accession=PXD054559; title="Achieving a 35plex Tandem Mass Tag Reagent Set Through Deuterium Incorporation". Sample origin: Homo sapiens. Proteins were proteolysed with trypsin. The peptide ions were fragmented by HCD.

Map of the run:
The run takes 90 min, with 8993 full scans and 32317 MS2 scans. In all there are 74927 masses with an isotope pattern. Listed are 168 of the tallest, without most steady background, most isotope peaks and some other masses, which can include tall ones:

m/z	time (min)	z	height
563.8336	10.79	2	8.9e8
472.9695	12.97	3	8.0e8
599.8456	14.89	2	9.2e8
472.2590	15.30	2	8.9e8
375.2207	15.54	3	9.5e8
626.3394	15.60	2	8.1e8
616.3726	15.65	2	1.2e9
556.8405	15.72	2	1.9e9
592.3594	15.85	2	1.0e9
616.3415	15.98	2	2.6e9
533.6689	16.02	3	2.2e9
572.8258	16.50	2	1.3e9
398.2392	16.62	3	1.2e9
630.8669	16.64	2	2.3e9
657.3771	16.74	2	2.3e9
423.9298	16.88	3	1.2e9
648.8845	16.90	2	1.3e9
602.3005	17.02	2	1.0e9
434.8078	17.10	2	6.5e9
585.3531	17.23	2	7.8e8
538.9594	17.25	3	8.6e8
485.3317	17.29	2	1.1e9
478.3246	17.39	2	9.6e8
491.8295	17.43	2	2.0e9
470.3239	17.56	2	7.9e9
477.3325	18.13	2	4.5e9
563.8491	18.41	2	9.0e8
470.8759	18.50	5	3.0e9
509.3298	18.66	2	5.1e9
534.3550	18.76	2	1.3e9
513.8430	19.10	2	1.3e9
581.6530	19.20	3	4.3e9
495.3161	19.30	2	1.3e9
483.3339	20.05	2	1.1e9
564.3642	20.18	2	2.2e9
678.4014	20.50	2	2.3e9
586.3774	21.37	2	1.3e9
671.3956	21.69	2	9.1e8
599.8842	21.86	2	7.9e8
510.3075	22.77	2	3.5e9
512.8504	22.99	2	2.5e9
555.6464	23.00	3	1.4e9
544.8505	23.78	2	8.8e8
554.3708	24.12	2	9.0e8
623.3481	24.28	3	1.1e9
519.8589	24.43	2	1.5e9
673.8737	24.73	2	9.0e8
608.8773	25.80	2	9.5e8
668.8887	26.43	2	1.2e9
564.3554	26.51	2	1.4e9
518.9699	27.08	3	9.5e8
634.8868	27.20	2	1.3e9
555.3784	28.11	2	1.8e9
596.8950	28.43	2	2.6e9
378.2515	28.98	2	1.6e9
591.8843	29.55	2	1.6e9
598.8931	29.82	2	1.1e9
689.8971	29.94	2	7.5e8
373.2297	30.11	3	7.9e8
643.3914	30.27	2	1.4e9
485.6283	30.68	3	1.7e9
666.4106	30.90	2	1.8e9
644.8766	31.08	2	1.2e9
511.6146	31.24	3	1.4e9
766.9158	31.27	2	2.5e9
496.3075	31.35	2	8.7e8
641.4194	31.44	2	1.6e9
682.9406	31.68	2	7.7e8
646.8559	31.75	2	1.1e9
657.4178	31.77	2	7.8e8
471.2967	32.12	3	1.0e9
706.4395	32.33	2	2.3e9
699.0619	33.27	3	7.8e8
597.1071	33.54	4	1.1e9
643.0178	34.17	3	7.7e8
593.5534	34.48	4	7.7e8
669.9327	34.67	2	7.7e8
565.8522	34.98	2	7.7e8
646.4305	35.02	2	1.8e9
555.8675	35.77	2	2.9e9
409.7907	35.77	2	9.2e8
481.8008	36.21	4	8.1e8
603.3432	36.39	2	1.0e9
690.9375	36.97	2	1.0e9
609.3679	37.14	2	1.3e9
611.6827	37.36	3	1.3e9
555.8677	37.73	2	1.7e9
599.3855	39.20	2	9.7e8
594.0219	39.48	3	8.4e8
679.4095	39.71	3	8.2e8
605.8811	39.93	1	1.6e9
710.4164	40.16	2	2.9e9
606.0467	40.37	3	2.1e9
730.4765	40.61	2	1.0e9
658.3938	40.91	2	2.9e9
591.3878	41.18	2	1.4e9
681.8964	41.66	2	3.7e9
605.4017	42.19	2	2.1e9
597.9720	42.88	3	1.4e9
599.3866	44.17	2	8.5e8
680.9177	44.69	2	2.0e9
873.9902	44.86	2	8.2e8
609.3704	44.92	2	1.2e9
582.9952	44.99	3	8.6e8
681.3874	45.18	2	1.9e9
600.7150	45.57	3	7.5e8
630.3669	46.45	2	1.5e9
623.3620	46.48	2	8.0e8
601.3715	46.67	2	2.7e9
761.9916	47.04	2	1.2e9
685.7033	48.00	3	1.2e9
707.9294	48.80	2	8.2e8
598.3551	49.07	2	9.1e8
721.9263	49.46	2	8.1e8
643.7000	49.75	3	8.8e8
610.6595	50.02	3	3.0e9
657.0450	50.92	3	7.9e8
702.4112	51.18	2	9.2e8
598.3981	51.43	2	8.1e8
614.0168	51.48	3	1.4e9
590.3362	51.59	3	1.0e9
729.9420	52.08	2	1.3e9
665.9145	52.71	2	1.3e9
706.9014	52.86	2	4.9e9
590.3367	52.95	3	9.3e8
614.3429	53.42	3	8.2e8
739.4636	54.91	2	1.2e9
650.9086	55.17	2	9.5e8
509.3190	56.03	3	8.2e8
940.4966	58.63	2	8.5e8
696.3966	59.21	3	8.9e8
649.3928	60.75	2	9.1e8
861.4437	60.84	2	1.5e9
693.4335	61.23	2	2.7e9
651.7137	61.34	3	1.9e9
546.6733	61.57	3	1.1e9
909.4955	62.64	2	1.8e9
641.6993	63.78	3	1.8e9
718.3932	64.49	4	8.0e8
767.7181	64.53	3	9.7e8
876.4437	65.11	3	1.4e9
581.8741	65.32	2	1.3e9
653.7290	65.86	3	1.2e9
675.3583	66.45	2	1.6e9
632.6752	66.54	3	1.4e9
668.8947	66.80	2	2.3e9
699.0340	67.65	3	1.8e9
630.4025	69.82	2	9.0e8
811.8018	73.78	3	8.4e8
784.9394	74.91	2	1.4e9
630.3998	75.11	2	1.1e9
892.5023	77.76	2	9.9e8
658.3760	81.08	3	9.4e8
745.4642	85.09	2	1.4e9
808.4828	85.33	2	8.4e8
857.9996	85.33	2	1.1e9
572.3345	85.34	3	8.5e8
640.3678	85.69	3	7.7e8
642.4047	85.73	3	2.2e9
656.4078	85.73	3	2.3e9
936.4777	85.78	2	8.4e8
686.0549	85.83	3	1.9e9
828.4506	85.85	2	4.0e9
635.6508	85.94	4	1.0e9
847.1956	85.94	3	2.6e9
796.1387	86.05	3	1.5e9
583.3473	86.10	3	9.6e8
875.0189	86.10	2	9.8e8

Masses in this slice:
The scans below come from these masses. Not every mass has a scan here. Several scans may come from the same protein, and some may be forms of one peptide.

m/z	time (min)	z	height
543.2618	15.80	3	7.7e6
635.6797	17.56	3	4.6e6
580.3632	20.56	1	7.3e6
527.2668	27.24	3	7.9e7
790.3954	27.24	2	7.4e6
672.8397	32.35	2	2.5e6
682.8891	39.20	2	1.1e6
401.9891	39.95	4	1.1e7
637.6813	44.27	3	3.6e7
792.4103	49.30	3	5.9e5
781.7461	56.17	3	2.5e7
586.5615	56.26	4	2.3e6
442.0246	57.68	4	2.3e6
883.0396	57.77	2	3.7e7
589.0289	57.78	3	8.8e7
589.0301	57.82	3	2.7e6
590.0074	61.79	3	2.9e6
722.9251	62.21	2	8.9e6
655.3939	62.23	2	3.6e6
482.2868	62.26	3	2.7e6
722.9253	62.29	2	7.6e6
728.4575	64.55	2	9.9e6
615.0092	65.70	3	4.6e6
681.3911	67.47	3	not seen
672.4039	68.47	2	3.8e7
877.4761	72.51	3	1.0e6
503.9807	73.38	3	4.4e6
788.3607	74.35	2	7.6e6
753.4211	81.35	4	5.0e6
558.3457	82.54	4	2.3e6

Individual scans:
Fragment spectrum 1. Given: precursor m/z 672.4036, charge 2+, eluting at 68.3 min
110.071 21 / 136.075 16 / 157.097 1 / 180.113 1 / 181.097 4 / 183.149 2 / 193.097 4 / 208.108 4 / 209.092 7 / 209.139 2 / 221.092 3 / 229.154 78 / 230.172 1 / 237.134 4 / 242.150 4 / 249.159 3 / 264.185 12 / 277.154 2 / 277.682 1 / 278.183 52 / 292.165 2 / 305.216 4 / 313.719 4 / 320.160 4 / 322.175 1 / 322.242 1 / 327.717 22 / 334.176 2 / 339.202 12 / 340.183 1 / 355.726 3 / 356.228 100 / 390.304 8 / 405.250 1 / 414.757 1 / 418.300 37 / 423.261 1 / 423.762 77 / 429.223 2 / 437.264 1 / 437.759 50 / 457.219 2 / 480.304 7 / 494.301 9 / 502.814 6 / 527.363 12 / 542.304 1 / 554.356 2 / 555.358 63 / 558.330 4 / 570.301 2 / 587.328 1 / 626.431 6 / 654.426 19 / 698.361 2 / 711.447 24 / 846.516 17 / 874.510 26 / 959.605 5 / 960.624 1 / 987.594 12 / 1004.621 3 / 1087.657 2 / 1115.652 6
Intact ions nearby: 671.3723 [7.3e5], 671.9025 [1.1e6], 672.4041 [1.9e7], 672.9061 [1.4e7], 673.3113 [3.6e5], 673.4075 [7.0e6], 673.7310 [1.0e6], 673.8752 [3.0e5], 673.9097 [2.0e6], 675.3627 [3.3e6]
Annotation:
  110.07 immonium H
  136.08 immonium Y
  157.10 internal VG
  193.10 internal GY-CO
  209.14 internal HV-CO
  221.09 internal GY
  229.15 y2
  237.13 internal HV
  242.15 internal LQ
  249.16 internal YL-CO
  277.15 internal YL
  305.22 intact tag
  320.16 internal VGY
  334.18 internal GYL
  339.20 y3-H2O
  340.18 y3-NH3
  356.23 b4(2+)
  390.30 a1
  418.30 b1
  437.76 b5(2+)
  457.22 internal HVGY
  494.30 b6(2+)
  527.36 a2
  555.36 b2
  558.33 b7(2+)
  626.43 a3
  654.43 b3
  711.45 b4
  846.52 a5
  874.51 b5
  959.61 a6
  987.59 b6
  1087.66 a7
  1115.65 b7
What it could be:
1) [TMTpro]-LHVGYLQPL (99%)

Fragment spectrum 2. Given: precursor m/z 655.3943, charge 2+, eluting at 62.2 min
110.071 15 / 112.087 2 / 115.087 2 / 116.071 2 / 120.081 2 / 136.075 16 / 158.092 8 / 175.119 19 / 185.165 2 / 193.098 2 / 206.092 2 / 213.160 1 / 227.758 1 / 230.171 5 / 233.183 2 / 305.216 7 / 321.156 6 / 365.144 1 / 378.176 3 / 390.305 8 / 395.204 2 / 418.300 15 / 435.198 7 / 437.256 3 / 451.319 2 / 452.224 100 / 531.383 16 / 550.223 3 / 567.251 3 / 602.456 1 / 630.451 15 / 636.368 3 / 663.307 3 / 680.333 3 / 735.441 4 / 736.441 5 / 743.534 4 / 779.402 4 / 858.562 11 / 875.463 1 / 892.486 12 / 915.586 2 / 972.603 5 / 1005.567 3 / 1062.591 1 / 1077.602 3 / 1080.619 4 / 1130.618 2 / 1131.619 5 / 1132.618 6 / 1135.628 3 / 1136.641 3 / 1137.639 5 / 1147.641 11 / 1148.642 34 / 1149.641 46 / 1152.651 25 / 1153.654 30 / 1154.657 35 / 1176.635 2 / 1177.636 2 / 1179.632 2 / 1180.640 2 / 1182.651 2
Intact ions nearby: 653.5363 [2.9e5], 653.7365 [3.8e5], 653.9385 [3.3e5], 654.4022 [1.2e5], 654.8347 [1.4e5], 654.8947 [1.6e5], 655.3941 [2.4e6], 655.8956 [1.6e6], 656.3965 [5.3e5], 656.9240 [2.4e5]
Annotation:
  112.09 immonium R-NH3
  136.08 immonium Y
  158.09 y1-NH3
  175.12 y1
  185.17 internal LV-CO
  213.16 internal LV
  305.22 intact tag
  321.16 y2-NH3
  378.18 y3-NH3
  390.31 a1
  395.20 y3
  418.30 b1
  435.20 y4-NH3
  452.22 y4
  531.38 b2
  550.22 y5-NH3
  567.25 y5
  602.46 a3
  630.45 b3
  663.31 y6-NH3
  680.33 y6
  743.53 b4
  779.40 y7
  858.56 b5
  875.46 y8-NH3
  892.49 y8
  915.59 b6
  972.60 b7
What it could be:
1) [TMTpro]-ILVLN[Deamidated]GGYR (99%)

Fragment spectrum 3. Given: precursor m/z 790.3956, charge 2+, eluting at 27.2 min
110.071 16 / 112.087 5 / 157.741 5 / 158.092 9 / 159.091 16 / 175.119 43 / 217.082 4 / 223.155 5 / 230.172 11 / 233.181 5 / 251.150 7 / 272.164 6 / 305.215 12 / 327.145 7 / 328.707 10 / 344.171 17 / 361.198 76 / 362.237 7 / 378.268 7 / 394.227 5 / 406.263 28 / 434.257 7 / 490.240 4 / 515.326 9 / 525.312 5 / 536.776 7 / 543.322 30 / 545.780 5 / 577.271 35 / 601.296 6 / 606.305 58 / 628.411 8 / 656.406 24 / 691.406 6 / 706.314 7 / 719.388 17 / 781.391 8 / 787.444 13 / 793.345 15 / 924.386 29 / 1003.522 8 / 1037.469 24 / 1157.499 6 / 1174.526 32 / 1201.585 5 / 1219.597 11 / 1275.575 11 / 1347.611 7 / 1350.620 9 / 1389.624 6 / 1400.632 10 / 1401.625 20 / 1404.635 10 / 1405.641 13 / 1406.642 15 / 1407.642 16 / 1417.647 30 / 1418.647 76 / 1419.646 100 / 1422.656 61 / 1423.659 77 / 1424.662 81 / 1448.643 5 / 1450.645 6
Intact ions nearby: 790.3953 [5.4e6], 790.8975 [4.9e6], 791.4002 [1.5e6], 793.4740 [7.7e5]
Annotation:
  110.07 immonium H
  112.09 immonium R-NH3
  158.09 y1-NH3
  159.09 immonium W
  175.12 y1
  217.08 internal SE
  223.16 internal HL-CO
  251.15 internal HL
  305.22 intact tag
  344.17 y2-NH3
  361.20 y2
  378.27 a1
  406.26 b1
  490.24 y3
  515.33 a2
  525.31 b2-H2O
  536.78 b7-H2O(2+)
  543.32 b2
  545.78 b7(2+)
  577.27 y4
  601.30 b8-H2O(2+)
  628.41 a3
  656.41 b3
  706.31 y5
  781.39 precursor-H2O(2+)
  787.44 b4
  793.35 y6
  924.39 y7
  1003.52 b6
  1037.47 y8
  1157.50 y9-NH3
  1174.53 y9
  1201.59 b8-H2O
  1219.60 b8
What it could be:
1) [TMTpro]-THLMSESEWR (99%)

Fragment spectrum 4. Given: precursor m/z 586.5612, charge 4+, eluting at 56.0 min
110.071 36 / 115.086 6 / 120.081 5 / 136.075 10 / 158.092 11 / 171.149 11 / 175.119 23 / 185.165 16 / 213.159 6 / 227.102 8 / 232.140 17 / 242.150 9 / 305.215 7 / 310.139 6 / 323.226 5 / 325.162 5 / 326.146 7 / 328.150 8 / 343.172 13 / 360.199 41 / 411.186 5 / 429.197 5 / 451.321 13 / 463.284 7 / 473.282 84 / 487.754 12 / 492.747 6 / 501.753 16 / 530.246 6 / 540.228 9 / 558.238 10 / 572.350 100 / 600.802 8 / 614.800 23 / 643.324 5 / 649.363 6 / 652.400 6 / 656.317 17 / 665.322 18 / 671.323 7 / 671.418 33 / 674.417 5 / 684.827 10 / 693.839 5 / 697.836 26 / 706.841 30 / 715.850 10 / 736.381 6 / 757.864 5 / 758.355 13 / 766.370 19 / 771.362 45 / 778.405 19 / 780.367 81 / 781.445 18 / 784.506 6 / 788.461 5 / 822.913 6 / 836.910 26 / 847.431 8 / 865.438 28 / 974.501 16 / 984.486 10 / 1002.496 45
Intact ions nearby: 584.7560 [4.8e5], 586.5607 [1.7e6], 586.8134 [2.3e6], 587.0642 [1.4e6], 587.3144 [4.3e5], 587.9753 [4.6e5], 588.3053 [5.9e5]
Annotation:
  110.07 immonium H
  158.09 y1-NH3
  175.12 y1
  185.17 internal LV-CO
  213.16 internal LV
  227.10 internal PE
  232.14 y2
  242.15 internal LQ
  305.22 intact tag
  310.14 internal PET-H2O
  328.15 internal PET
  343.17 y3-NH3
  360.20 y3
  429.20 internal PETT
  463.28 b2
  473.28 y4
  492.75 b6-H2O(2+)
  501.75 b6(2+)
  558.24 internal PETTE
  572.35 y5
  614.80 b8(2+)
  649.36 b3
  656.32 b9-H2O(2+)
  665.32 b9(2+)
  671.32 internal PETTEL
  671.42 y6
  706.84 b10-H2O(2+)
  715.85 b10(2+)
  771.36 b11-H2O(2+)
  778.41 b4
  780.37 b11(2+)
  784.51 y7
  836.91 b12(2+)
  847.43 b5-H2O
  865.44 b5
  974.50 a6
  984.49 b6-H2O
  1002.50 b6
What it could be:
1) [TMTpro]-GTWESHPETTELVVLQGR (99%)

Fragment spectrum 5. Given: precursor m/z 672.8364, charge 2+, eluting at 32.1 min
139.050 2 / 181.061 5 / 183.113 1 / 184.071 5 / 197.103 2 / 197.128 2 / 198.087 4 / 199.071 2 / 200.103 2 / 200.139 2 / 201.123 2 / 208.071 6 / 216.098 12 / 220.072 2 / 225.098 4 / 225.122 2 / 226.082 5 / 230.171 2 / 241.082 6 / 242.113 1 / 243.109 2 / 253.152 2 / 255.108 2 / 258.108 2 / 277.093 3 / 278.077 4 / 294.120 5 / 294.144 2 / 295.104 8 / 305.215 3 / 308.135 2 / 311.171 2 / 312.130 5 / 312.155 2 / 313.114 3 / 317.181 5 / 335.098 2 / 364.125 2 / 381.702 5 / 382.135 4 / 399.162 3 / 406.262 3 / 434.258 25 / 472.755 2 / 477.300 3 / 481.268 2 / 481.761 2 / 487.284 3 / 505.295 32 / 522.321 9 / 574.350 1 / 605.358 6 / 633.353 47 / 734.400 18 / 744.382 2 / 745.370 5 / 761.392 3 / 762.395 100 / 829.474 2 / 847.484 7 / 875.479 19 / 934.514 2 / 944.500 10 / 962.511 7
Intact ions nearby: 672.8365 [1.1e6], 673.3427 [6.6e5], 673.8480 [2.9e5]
Annotation: no ion series assigned
What it could be: not identified

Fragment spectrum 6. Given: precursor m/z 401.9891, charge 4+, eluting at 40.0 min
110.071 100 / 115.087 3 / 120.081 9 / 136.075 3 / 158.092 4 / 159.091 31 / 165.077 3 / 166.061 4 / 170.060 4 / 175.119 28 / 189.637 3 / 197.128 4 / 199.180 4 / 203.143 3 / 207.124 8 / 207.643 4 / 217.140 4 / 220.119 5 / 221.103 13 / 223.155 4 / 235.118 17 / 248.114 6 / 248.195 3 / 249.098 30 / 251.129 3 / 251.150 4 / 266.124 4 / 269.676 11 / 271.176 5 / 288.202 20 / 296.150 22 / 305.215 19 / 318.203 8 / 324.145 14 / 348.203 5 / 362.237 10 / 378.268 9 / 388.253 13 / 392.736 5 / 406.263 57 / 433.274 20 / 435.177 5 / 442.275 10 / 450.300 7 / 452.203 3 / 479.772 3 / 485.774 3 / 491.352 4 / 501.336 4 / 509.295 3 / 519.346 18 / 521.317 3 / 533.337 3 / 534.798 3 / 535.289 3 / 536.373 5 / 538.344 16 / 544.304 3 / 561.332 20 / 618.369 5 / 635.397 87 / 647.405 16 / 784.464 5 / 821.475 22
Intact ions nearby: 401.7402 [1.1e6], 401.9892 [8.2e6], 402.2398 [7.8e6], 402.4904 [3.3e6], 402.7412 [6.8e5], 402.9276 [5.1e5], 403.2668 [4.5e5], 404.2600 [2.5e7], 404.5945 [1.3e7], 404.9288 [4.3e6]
Annotation:
  110.07 immonium H
  158.09 y1-NH3
  159.09 immonium W
  175.12 y1
  207.12 internal PH-CO
  223.16 internal HI-CO
  235.12 internal PH
  251.15 internal HI
  266.12 internal QH
  269.68 y4(2+)
  271.18 y2-NH3
  288.20 y2
  296.15 internal HW-CO
  305.22 intact tag
  318.20 y5(2+)
  324.15 internal HW
  348.20 internal PHI
  378.27 a1
  392.74 b4(2+)
  406.26 b1
  452.20 internal QHW
  479.77 y7(2+)
  485.77 b5(2+)
  491.35 a2
  501.34 b2-H2O
  519.35 b2
  521.32 y4-NH3
  535.29 y8-NH3(2+)
  538.34 y4
  618.37 y5-NH3
  635.40 y5
  647.41 b3
  784.46 b4
  821.48 y6
What it could be:
1) [TMTpro]-TLQHWPHIIR (65%)
2) [TMTpro]-TLQHWPHILR (35%)
Mass alone cannot separate the I and L versions.

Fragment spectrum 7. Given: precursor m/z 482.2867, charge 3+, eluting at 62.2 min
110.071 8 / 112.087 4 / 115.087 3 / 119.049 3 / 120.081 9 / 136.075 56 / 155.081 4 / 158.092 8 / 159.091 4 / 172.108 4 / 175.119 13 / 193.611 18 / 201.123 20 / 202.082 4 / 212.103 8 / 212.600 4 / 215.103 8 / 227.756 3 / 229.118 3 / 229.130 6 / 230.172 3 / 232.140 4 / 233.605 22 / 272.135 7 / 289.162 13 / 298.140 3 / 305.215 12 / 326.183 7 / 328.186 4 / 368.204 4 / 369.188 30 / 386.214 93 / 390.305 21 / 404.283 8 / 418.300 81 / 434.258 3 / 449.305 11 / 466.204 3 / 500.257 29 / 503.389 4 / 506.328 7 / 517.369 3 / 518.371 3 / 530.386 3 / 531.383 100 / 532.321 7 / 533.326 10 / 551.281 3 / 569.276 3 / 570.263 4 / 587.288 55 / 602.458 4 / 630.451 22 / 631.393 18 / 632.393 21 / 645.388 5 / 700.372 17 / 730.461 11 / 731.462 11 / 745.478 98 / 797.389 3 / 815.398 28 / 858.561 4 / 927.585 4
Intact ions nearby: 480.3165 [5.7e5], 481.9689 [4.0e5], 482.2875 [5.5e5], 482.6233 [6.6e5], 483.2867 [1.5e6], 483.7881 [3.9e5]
Annotation:
  112.09 immonium R-NH3
  155.08 internal PG
  158.09 y1-NH3
  175.12 y1
  193.61 y4(2+)
  201.12 internal LS
  202.08 internal SN
  212.10 internal NP
  215.10 internal VD
  229.12 internal DL
  232.14 y2
  272.14 y3-NH3
  289.16 y3
  305.22 intact tag
  328.19 internal LVD
  368.20 y4-H2O
  369.19 y4-NH3
  386.21 y4
  390.31 a1
  418.30 b1
  500.26 y5
  503.39 a2
  531.38 b2
  569.28 y6-H2O
  570.26 y6-NH3
  587.29 y6
  602.46 a3
  630.45 b3
  700.37 y7
  745.48 b4
  797.39 y8-H2O
  815.40 y8
  858.56 b5
  927.59 b6-H2O
What it could be:
1) [TMTpro]-ILVDLSNPGGR (99%)

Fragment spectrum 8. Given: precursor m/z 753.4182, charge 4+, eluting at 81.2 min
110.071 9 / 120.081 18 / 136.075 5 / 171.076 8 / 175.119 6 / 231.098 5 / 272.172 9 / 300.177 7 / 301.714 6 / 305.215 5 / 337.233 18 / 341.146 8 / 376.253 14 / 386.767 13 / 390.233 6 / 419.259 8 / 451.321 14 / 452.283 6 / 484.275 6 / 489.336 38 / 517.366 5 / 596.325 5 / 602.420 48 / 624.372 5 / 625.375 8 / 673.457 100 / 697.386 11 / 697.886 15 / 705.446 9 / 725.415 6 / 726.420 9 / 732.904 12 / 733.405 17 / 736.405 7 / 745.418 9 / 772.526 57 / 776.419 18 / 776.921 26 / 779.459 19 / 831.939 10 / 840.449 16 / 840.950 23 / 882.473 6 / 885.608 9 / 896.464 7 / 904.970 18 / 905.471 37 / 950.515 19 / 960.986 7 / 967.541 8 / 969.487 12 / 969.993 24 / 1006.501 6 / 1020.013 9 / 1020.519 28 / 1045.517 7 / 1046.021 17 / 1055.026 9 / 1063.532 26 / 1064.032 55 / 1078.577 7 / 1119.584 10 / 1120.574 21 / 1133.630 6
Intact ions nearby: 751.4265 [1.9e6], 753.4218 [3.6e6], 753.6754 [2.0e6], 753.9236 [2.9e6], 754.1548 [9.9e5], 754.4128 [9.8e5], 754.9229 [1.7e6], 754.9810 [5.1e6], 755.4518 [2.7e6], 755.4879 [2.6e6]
Annotation:
  175.12 y1
  231.10 internal TE
  272.17 y2
  305.22 intact tag
  376.25 b1
  484.28 y9(2+)
  489.34 b2
  596.33 y5-NH3
  602.42 b3
  673.46 b4
  697.39 y13(2+)
  697.89 y13(2+)+i
  732.90 y14(2+)
  733.41 y14(2+)+i
  772.53 b5
  776.42 y15(2+)
  776.92 y15(2+)+i
  831.94 y16-NH3(2+)
  840.45 y16(2+)
  840.95 y16(2+)+i
  885.61 b6
  896.46 y17-NH3(2+)
  904.97 y17(2+)
  905.47 y17(2+)+i
  950.52 y9-NH3
  960.99 y18-NH3(2+)
  967.54 y9
  969.49 y18(2+)
  969.99 y18(2+)+i
  1020.01 y19(2+)
  1055.03 y20-NH3(2+)
  1063.53 y20(2+)
  1064.03 y20(2+)+i
  1078.58 y10-NH3
What it could be:
1) [TMTpro]-AIIAVLSTEEQSAGLQQPSGIGQRPR (99%)

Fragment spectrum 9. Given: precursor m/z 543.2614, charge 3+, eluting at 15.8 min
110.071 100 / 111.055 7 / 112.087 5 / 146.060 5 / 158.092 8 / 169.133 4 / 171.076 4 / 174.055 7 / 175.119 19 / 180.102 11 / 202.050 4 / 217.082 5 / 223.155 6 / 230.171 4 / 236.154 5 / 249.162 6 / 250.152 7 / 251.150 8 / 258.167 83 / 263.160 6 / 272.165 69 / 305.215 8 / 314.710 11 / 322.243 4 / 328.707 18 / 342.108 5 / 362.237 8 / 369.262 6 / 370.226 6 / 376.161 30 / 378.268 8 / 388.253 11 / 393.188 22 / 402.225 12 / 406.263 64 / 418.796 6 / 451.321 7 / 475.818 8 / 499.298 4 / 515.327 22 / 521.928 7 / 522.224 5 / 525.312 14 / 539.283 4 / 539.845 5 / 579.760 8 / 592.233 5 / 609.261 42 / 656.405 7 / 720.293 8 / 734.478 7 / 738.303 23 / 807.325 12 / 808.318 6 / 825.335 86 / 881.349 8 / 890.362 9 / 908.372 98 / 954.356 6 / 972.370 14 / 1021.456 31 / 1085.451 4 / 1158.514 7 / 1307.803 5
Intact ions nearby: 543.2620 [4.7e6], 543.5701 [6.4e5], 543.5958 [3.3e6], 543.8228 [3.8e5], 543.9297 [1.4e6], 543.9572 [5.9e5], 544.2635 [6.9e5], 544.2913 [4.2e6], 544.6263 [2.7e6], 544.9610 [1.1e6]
Relative to scan 3, the neutral mass is about 47.99 Da heavier. The peaks in common include scan 3's b1, b3 and y1. Shifted by that mass: that scan's y7 to 972.37, y8 to 1085.45.
Annotation:
  110.07 immonium H
  112.09 immonium R-NH3
  158.09 y1-NH3
  175.12 y1
  217.08 internal SE
  223.16 internal HL-CO
  251.15 internal HL
  263.16 b2-H2O(2+)
  272.17 b2(2+)
  305.22 intact tag
  328.71 b3(2+)
  376.16 y2-NH3
  378.27 a1
  393.19 y2
  402.23 b4(2+)
  406.26 b1
  515.33 a2
  521.93 precursor-CH4SO(3+)
  522.22 y3
  525.31 b2-H2O
  592.23 y4-NH3
  609.26 y4
  656.41 b3
  720.29 y5-H2O
  738.30 y5
  807.33 y6-H2O
  808.32 y6-NH3
  825.34 y6
  908.37 y7-CH4SO
  954.36 y7-H2O
  972.37 y7
  1021.46 y8-CH4SO
  1085.45 y8
  1158.51 y9-CH4SO
What it could be:
1) [TMTpro]-THLM[Oxidation]SESEW[Dioxidation]R (90%)

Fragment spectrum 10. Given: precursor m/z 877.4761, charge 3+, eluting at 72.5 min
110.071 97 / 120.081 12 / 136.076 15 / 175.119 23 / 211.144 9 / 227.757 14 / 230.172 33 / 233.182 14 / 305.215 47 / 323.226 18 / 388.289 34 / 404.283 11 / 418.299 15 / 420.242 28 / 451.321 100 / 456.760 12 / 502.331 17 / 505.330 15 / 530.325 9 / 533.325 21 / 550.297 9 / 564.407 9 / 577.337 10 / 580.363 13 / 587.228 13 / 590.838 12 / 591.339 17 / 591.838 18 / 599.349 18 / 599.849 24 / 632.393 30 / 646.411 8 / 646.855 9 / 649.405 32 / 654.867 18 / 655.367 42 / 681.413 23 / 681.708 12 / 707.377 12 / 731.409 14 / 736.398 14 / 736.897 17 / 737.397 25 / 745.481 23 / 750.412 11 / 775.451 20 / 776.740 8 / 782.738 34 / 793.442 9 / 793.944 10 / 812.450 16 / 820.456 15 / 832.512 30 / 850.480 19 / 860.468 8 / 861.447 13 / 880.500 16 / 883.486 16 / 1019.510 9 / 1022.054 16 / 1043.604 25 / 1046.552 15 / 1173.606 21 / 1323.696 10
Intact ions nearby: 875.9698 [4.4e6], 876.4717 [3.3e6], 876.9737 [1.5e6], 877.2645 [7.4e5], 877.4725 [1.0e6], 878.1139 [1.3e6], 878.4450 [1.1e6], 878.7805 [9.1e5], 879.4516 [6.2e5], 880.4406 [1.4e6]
Annotation:
  110.07 immonium H
  136.08 immonium Y
  305.22 intact tag
  420.24 b1
  451.32 y1
  505.33 a2
  533.33 b2
  580.36 y2
  590.84 b8(2+)
  591.34 b8(2+)+i
  591.84 b8(2+)+2i
  632.39 b3
  654.87 b9(2+)
  681.41 y3
  736.40 b10(2+)
  736.90 b10(2+)+i
  737.40 b10(2+)+2i
  745.48 b4
  812.45 y4
  832.51 b5
  883.49 y5
  1043.60 b7
  1046.55 y6
What it could be:
1) [TMTpro]-DLVLSPNHQYLYAMTEK[TMTpro] (99%)

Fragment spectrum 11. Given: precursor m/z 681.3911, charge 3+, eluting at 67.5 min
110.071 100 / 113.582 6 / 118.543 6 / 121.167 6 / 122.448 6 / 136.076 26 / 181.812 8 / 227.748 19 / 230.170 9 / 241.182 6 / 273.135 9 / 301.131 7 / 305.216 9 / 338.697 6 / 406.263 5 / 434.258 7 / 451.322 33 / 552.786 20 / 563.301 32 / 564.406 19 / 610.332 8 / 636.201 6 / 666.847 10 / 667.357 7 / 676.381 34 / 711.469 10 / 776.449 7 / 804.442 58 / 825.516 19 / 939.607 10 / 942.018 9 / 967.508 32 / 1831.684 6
Annotation:
  110.07 immonium H
  136.08 immonium Y
  273.14 internal YH-CO
  301.13 internal YH
  305.22 intact tag
  406.26 a1
  434.26 b1
  451.32 y1
  552.79 b6(2+)
  563.30 b2
  564.41 y2
  676.38 b3
  711.47 y3
  776.45 a4
  804.44 b4
  825.52 y4
  967.51 b5
What it could be:
1) [TMTpro]-EEIQYHLNFLK[TMTpro] (99%)

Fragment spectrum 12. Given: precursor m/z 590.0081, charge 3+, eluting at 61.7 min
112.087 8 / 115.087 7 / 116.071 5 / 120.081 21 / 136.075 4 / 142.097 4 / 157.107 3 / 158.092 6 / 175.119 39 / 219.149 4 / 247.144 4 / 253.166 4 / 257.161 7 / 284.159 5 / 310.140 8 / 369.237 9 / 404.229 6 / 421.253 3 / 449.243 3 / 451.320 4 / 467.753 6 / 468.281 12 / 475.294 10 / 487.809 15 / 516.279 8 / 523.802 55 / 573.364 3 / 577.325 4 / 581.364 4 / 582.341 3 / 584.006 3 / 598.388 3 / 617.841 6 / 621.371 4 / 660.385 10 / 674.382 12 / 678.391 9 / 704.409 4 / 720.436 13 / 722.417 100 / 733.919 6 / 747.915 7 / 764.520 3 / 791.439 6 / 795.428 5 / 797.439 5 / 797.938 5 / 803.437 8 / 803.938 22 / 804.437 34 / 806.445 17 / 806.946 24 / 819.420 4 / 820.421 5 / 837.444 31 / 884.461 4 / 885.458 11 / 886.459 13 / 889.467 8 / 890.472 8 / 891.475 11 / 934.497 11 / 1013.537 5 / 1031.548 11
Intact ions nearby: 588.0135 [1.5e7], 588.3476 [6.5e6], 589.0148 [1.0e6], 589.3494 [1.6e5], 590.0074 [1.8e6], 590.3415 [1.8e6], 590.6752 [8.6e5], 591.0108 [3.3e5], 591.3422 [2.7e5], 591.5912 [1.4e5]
Annotation:
  112.09 immonium R-NH3
  120.08 immonium F
  136.08 immonium Y
  157.11 y1-H2O
  158.09 y1-NH3
  175.12 y1
  219.15 internal FV-CO
  247.14 internal FV
  257.16 y2-NH3
  310.14 internal PPN[Deamidated]
  369.24 b3(2+)
  404.23 y3-NH3
  421.25 y3
  467.75 y8(2+)
  468.28 b1
  516.28 y9(2+)
  523.80 b6(2+)
  581.36 b2
  584.01 precursor-H2O(3+)
  617.84 b8(2+)
  621.37 y5
  674.38 b9(2+)
  704.41 y6-H2O
  720.44 b3-NH3
  722.42 y6
  747.92 b10(2+)
  820.42 y7-NH3
  837.44 y7
  934.50 y8
  1013.54 y9-H2O
  1031.55 y9
What it could be:
1) [TMTpro]-YLRPPN[Deamidated]TSLFVR (99%)

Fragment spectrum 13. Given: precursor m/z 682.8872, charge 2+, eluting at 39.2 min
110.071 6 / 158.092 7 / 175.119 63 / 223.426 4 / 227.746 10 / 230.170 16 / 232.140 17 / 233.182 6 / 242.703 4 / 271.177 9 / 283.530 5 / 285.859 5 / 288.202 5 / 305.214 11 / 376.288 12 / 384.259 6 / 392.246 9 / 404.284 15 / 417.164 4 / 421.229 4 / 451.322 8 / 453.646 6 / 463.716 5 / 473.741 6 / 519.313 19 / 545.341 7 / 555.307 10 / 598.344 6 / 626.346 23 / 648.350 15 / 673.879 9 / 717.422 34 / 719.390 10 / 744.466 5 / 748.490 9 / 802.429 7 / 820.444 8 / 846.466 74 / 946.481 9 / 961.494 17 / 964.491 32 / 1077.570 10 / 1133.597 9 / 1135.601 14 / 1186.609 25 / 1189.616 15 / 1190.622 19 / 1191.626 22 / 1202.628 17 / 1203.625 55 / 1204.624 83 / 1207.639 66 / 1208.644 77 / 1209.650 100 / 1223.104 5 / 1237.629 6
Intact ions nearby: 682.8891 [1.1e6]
Annotation:
  158.09 y1-NH3
  175.12 y1
  271.18 y2-NH3
  288.20 y2
  305.21 intact tag
  376.29 a1
  384.26 y3-NH3
  404.28 b1
  417.16 internal DEAT
  519.31 b2
  545.34 y5
  648.35 b3
  673.88 precursor-H2O(2+)
  717.42 y7
  719.39 b4
  802.43 b5-H2O
  820.44 b5
  846.47 y8
  946.48 b7-H2O
  961.49 y9
  964.49 b7
  1077.57 b8
What it could be:
1) [TMTpro]-VDEATSGLIR (99%)

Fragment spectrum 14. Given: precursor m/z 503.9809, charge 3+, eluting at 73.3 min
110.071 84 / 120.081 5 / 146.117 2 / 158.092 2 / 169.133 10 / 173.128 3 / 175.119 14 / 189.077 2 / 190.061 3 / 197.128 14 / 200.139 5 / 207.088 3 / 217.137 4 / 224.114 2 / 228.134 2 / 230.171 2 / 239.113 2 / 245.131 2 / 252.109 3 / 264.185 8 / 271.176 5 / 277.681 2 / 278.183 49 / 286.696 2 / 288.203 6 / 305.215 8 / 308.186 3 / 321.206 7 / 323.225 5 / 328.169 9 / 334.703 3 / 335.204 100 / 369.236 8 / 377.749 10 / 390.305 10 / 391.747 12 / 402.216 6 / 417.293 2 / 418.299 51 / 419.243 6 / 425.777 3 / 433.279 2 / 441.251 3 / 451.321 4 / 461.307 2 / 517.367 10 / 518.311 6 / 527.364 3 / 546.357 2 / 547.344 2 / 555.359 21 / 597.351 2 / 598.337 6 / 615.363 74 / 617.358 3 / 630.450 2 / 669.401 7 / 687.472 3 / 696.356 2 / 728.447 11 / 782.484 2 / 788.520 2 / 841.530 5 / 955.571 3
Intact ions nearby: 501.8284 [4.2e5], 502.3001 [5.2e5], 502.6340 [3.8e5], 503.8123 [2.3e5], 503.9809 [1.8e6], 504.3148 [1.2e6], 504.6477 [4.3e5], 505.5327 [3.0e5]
Annotation:
  110.07 immonium H
  158.09 y1-NH3
  169.13 internal PV-CO
  175.12 y1
  197.13 internal PV
  200.14 internal NL-CO
  217.14 internal ML-CO
  224.11 internal HN-CO
  228.13 internal NL
  245.13 internal ML
  252.11 internal HN
  271.18 y2-NH3
  278.18 b2(2+)
  288.20 y2
  305.22 intact tag
  308.19 y5(2+)
  328.17 internal PVM
  335.20 b3(2+)
  390.31 a1
  391.75 b4(2+)
  402.22 y3-NH3
  418.30 b1
  419.24 y3
  441.25 internal IPVM
  518.31 y4
  527.36 a2
  555.36 b2
  598.34 y5-NH3
  615.36 y5
  669.40 b3
  728.45 y6
  782.48 b4
  841.53 y7
  955.57 y8
What it could be:
1) [TMTpro]-IHNLIPVMLR (99%)

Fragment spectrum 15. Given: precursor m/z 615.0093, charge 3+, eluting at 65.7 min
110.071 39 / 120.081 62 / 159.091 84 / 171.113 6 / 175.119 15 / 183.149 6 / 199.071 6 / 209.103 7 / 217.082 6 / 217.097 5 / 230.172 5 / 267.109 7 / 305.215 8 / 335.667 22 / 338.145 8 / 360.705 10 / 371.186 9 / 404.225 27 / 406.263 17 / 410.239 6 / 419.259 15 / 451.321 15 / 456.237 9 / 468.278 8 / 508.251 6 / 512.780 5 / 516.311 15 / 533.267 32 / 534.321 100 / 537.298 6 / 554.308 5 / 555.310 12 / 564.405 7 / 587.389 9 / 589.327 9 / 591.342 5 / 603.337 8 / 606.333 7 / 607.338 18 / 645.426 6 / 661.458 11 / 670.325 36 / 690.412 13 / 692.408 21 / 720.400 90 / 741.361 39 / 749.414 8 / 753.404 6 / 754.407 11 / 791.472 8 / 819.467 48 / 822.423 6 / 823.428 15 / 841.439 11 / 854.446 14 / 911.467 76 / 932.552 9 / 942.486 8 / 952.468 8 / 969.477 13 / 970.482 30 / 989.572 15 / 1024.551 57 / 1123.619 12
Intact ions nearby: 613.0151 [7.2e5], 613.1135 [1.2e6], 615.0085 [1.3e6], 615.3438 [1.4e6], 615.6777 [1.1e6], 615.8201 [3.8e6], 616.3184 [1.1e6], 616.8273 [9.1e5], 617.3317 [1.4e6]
Annotation:
  110.07 immonium H
  159.09 immonium W
  171.11 internal IG
  175.12 y1
  209.10 internal AH
  267.11 internal HE
  305.22 intact tag
  335.67 y6(2+)
  338.15 internal AHE
  371.19 y7(2+)
  404.23 y4
  406.26 b1
  456.24 y9(2+)
  512.78 y10(2+)
  516.31 b2-H2O
  533.27 y5
  534.32 b2
  670.33 y6
  692.41 a3
  720.40 b3
  741.36 y7
  791.47 a4
  819.47 b4
  854.45 y8
  911.47 y9
  932.55 b5
  989.57 b6
  1024.55 y10
  1123.62 y11
What it could be:
1) [TMTpro]-TQWVIGLAHEAASR (99%)

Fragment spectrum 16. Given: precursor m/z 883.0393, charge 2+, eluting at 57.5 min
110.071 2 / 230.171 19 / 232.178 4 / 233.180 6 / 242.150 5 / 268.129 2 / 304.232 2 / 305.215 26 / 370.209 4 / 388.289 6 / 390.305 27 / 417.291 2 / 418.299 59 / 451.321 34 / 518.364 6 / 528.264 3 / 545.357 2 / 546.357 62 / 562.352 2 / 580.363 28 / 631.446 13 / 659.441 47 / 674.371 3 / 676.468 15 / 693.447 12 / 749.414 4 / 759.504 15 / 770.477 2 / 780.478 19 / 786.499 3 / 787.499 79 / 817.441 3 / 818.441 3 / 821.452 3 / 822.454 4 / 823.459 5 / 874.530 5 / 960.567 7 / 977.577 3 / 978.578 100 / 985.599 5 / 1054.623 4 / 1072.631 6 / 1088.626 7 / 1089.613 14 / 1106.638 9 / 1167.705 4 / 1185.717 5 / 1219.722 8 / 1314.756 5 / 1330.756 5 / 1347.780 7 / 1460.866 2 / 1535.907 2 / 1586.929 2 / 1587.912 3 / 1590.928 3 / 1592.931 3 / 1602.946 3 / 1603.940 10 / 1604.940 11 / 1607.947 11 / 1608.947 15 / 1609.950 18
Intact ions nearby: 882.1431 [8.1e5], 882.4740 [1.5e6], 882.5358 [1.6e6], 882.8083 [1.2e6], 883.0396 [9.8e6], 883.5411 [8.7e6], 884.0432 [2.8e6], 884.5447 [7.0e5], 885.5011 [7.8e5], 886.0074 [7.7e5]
Annotation:
  242.15 internal QL
  305.22 intact tag
  370.21 internal QLQ
  390.31 a1
  418.30 b1
  451.32 y1
  518.36 a2
  528.26 internal PTSIE
  546.36 b2
  562.35 y2-H2O
  580.36 y2
  631.45 a3
  659.44 b3
  693.45 y3
  759.50 a4
  770.48 b4-NH3
  780.48 y4
  787.50 b4
  874.53 precursor-NH3(2+)
  960.57 y6-H2O
  978.58 y6
  985.60 b6
  1054.62 b7-H2O
  1072.63 b7
  1088.63 y7-H2O
  1089.61 y7-NH3
  1106.64 y7
  1167.71 b8-H2O
  1185.72 b8
  1219.72 y8
  1314.76 b9
  1330.76 y9-NH3
  1347.78 y9
What it could be:
1) [TMTpro]-IQLQPTSIEK[TMTpro] (99%)

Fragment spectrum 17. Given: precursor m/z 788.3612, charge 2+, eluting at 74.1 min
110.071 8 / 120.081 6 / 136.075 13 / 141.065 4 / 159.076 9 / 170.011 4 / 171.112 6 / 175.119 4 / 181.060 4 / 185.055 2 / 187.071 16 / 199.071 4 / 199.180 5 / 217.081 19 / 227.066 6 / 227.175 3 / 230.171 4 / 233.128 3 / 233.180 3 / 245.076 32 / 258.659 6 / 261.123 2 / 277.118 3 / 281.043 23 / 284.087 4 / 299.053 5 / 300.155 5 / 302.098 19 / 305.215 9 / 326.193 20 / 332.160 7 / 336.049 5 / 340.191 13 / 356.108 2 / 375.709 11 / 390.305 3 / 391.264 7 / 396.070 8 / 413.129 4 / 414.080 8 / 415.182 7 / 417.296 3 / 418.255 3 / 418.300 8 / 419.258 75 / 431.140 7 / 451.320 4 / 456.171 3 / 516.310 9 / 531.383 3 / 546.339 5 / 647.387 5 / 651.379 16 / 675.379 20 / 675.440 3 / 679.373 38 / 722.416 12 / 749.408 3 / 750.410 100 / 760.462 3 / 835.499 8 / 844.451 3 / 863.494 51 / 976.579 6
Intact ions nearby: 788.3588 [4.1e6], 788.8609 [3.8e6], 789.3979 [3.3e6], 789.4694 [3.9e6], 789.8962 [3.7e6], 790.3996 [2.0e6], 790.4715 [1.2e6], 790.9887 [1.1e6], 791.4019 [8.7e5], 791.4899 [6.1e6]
Annotation:
  136.08 immonium Y
  159.08 internal GE-CO
  170.01 y1
  171.11 internal LG
  187.07 internal GE
  199.18 internal LL-CO
  217.08 internal ED-CO
  227.07 internal ED-H2O
  227.18 internal LL
  233.13 internal PY-CO
  245.08 internal ED
  261.12 internal PY
  281.04 y2-H2O
  284.09 internal GED-H2O
  299.05 y2
  300.16 internal LGE
  302.10 internal GED
  305.22 intact tag
  332.16 internal PYA
  391.26 a1
  396.07 y3-H2O
  414.08 y3
  415.18 internal LGED
  419.26 b1
  431.14 internal GEDE
  516.31 b2
  651.38 a3
  679.37 b3
  722.42 a4
  750.41 b4
  835.50 a5
  863.49 b5
  976.58 b6
What it could be:
1) [TMTpro]-NPYALLGEDEC[Trioxidation] (85%)
2) other (15%)

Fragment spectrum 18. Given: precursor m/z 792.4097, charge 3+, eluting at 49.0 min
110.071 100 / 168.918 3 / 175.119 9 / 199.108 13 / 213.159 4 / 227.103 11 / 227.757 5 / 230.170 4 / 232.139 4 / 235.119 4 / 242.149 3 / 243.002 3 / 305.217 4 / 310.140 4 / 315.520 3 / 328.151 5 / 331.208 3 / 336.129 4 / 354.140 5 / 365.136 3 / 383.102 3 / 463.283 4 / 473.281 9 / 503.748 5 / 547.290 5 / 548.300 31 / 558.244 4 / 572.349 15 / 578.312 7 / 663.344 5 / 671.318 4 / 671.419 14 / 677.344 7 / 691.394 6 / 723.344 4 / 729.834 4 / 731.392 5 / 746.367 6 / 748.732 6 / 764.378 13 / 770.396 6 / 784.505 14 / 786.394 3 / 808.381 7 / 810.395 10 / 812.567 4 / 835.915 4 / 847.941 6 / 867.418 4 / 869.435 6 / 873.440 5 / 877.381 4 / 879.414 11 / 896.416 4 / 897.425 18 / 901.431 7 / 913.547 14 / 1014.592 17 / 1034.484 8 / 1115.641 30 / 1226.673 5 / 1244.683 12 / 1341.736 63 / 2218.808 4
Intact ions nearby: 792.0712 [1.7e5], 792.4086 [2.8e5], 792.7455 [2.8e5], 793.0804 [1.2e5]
Compared with scan 4, the neutral mass is about 31.99 Da heavier. The peaks in common include that scan's b2, y1, y2, y4, y5, y6 and y7. Moved by the same mass: scan 4's b4 to 810.40, b5 to 897.43, b6 to 1034.48.
Annotation:
  110.07 immonium H
  175.12 y1
  199.11 internal PE-CO
  213.16 internal LV
  227.10 internal PE
  232.14 y2
  235.12 internal HP
  242.15 internal LQ
  310.14 internal PET-H2O
  328.15 internal PET
  336.13 internal ESH-H2O
  354.14 internal ESH
  463.28 b2
  473.28 y4
  558.24 internal PETTE
  572.35 y5
  663.34 b3-H2O
  671.42 y6
  731.39 y13-NH3(2+)
  784.51 y7
  810.40 b4
  847.94 y15(2+)
  869.44 a5
  879.41 b5-H2O
  897.43 b5
  913.55 y8
  1014.59 y9
  1034.48 b6
  1115.64 y10
  1226.67 y11-H2O
  1244.68 y11
  1341.74 y12
What it could be:
1) [TMTpro]-GTW[Dioxidation]ESHPETTELVVLQGR (90%)

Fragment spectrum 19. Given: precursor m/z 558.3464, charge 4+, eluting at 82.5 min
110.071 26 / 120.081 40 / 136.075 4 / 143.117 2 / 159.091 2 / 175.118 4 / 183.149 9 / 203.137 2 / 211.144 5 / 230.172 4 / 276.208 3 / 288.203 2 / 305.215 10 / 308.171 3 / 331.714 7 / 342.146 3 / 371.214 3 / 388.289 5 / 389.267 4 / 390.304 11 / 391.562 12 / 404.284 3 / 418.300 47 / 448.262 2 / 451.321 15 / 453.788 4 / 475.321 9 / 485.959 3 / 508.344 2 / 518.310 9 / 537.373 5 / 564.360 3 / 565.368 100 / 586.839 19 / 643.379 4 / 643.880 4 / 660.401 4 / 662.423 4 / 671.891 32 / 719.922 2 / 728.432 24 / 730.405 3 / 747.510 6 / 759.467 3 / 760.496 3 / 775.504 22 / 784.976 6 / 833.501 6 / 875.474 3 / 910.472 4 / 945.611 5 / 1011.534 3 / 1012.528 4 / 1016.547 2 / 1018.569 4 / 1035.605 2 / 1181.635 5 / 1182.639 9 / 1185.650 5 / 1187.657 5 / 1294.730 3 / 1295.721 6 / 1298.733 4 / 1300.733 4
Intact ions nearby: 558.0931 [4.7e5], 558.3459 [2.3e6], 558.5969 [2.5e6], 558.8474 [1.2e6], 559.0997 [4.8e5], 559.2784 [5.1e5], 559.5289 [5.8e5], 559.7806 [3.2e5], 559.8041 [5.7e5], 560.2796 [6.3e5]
Annotation:
  110.07 immonium H
  120.08 immonium F
  183.15 internal PL-CO
  211.14 internal PL
  305.22 intact tag
  308.17 internal GLH
  389.27 y4(2+)
  390.30 a1
  391.56 y7(3+)
  418.30 b1
  448.26 y9(3+)
  451.32 y1
  453.79 y5(2+)
  485.96 y10(3+)
  518.31 y6(2+)
  537.37 a2
  565.37 b2
  586.84 y7(2+)
  643.38 y8(2+)
  643.88 y8(2+)+i
  662.42 b3
  671.89 y9(2+)
  719.92 y10-NH3(2+)
  728.43 y10(2+)
  747.51 a4
  760.50 y4-NH3
  775.50 b4
  784.98 y11(2+)
  833.50 y12(2+)
  945.61 b6
  1035.61 y6
What it could be:
1) [TMTpro]-IFPLLGLHEEGLRK[TMTpro] (99%)

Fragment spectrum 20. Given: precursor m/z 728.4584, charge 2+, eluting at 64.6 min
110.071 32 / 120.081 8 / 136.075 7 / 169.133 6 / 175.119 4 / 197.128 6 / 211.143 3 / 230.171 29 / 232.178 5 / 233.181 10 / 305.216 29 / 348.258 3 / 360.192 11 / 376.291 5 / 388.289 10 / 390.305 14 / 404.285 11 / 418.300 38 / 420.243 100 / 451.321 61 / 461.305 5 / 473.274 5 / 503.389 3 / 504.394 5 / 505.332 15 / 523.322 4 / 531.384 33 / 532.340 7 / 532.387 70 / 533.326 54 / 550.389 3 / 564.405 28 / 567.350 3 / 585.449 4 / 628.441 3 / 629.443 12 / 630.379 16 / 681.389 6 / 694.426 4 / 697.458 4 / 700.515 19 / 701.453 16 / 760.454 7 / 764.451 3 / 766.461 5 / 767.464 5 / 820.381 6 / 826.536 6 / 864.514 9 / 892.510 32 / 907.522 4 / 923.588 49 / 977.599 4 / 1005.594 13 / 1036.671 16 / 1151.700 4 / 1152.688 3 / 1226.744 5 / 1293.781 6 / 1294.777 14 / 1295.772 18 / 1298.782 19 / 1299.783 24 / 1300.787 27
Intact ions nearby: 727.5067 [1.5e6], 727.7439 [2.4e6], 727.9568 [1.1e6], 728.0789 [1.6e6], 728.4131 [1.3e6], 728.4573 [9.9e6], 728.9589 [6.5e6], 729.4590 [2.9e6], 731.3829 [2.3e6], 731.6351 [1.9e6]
Annotation:
  136.08 immonium Y
  169.13 internal PV-CO
  197.13 internal PV
  211.14 internal LP
  305.22 intact tag
  360.19 internal PVY
  420.24 b1
  451.32 y1
  473.27 internal LPVY
  505.33 a2
  533.33 b2
  564.41 y2
  630.38 b3
  826.54 y4
  864.51 a5
  892.51 b5
  923.59 y5
  977.60 a6
  1005.59 b6
  1036.67 y6
What it could be:
1) [TMTpro]-DLPVYLK[TMTpro] (55%)
2) other (45%)

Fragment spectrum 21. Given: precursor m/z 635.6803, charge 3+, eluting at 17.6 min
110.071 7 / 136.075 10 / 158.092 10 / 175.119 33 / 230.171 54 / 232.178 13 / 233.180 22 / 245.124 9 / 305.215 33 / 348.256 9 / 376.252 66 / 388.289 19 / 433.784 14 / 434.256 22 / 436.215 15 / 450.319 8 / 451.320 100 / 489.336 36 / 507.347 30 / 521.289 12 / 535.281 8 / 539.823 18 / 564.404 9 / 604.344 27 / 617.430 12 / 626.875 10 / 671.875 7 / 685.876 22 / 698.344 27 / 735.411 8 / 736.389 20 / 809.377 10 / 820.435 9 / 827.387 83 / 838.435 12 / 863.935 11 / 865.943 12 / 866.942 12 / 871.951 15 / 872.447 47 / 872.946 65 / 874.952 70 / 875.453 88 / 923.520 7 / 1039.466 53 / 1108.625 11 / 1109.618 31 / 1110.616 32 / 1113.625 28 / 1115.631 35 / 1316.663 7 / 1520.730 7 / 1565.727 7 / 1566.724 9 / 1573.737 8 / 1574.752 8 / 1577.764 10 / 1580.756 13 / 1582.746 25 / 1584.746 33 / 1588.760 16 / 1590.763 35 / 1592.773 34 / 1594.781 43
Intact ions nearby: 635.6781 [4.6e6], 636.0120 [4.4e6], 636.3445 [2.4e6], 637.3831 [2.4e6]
Annotation:
  136.08 immonium Y
  158.09 y1-NH3
  175.12 y1
  245.12 y2-NH3
  305.22 intact tag
  433.78 b2(2+)
  434.26 b1
  436.22 y4
  535.28 y5
  539.82 b4(2+)
  604.34 b5(2+)
  685.88 b6(2+)
  698.34 y6
  735.41 b7(2+)
  736.39 y10(2+)
  809.38 y7-H2O
  827.39 y7
  1039.47 y9
What it could be:
1) [TMTpro]-EK[TMTpro]PDEYVSSSR (99%)

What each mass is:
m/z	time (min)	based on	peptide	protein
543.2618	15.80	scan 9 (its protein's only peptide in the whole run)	[TMTpro]-THLM[Oxidation]SESEW[Dioxidation]R	CKS1B (rests on one peptide)
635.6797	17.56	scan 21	[TMTpro]-EK[TMTpro]PDEYVSSSR	BICRA
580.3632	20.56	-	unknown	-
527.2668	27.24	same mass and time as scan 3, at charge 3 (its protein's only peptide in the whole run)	[TMTpro]-THLMSESEWR	CKS1B (rests on one peptide)
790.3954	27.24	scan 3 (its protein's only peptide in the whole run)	[TMTpro]-THLMSESEWR	CKS1B (rests on one peptide)
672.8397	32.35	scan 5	unknown	-
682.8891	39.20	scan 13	[TMTpro]-VDEATSGLIR	BICRA
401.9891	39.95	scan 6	[TMTpro]-TLQHWPHIIR (I or L uncertain)	DENND6A (or a close relative)
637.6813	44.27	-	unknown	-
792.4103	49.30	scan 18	[TMTpro]-GTW[Dioxidation]ESHPETTELVVLQGR	GNL1
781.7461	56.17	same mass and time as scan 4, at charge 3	[TMTpro]-GTWESHPETTELVVLQGR	GNL1
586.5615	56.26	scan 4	[TMTpro]-GTWESHPETTELVVLQGR	GNL1
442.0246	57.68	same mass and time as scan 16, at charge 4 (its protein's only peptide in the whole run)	[TMTpro]-IQLQPTSIEK[TMTpro]	GMPPB (rests on one peptide)
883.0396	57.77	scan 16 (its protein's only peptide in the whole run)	[TMTpro]-IQLQPTSIEK[TMTpro]	GMPPB (rests on one peptide)
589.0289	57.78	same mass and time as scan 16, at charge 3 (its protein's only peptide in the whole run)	[TMTpro]-IQLQPTSIEK[TMTpro]	GMPPB (rests on one peptide)
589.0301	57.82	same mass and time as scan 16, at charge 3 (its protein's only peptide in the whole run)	[TMTpro]-IQLQPTSIEK[TMTpro]	GMPPB (rests on one peptide)
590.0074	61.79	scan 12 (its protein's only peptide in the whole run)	[TMTpro]-YLRPPN[Deamidated]TSLFVR	SRSF10 (rests on one peptide)
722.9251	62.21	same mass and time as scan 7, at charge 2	[TMTpro]-ILVDLSNPGGR	PLXNA1
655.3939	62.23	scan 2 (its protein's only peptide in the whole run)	[TMTpro]-ILVLN[Deamidated]GGYR	KIN (rests on one peptide)
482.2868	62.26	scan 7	[TMTpro]-ILVDLSNPGGR	PLXNA1
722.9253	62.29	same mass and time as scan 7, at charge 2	[TMTpro]-ILVDLSNPGGR	PLXNA1
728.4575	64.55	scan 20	[TMTpro]-DLPVYLK[TMTpro] (uncertain)	DENND6A, if the peptide is right
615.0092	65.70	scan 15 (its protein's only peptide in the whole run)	[TMTpro]-TQWVIGLAHEAASR	TRIM62 (rests on one peptide)
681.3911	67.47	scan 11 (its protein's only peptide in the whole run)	[TMTpro]-EEIQYHLNFLK[TMTpro]	CENPQ (rests on one peptide)
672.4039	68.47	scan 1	[TMTpro]-LHVGYLQPL	ATP1B3
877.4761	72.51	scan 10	[TMTpro]-DLVLSPNHQYLYAMTEK[TMTpro]	PLXNA1
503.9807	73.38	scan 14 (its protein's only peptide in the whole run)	[TMTpro]-IHNLIPVMLR	COQ8A (rests on one peptide)
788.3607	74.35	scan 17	[TMTpro]-NPYALLGEDEC[Trioxidation]	GNL1
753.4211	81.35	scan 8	[TMTpro]-AIIAVLSTEEQSAGLQQPSGIGQRPR	YTHDC2
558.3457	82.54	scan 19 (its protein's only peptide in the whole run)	[TMTpro]-IFPLLGLHEEGLRK[TMTpro]	COG4 (rests on one peptide)

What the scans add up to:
- Scans 4, 17 and 18: 2 peptides of Guanine nucleotide-binding protein-like 1 (GNL1, P36915). These scans cover residues 528-545 and 597-607 of its 607 residues.
- Scans 7 and 10: 2 peptides of Plexin-A1 (PLXNA1, Q9UIW2). These scans cover residues 460-470 and 489-505 of its 1896 residues.
- Scans 13 and 21: 2 peptides of BRD4-interacting chromatin-remodeling complex-associated protein (BICRA, Q9NZM4). These scans cover residues 1196-1206 and 1421-1430 of its 1560 residues.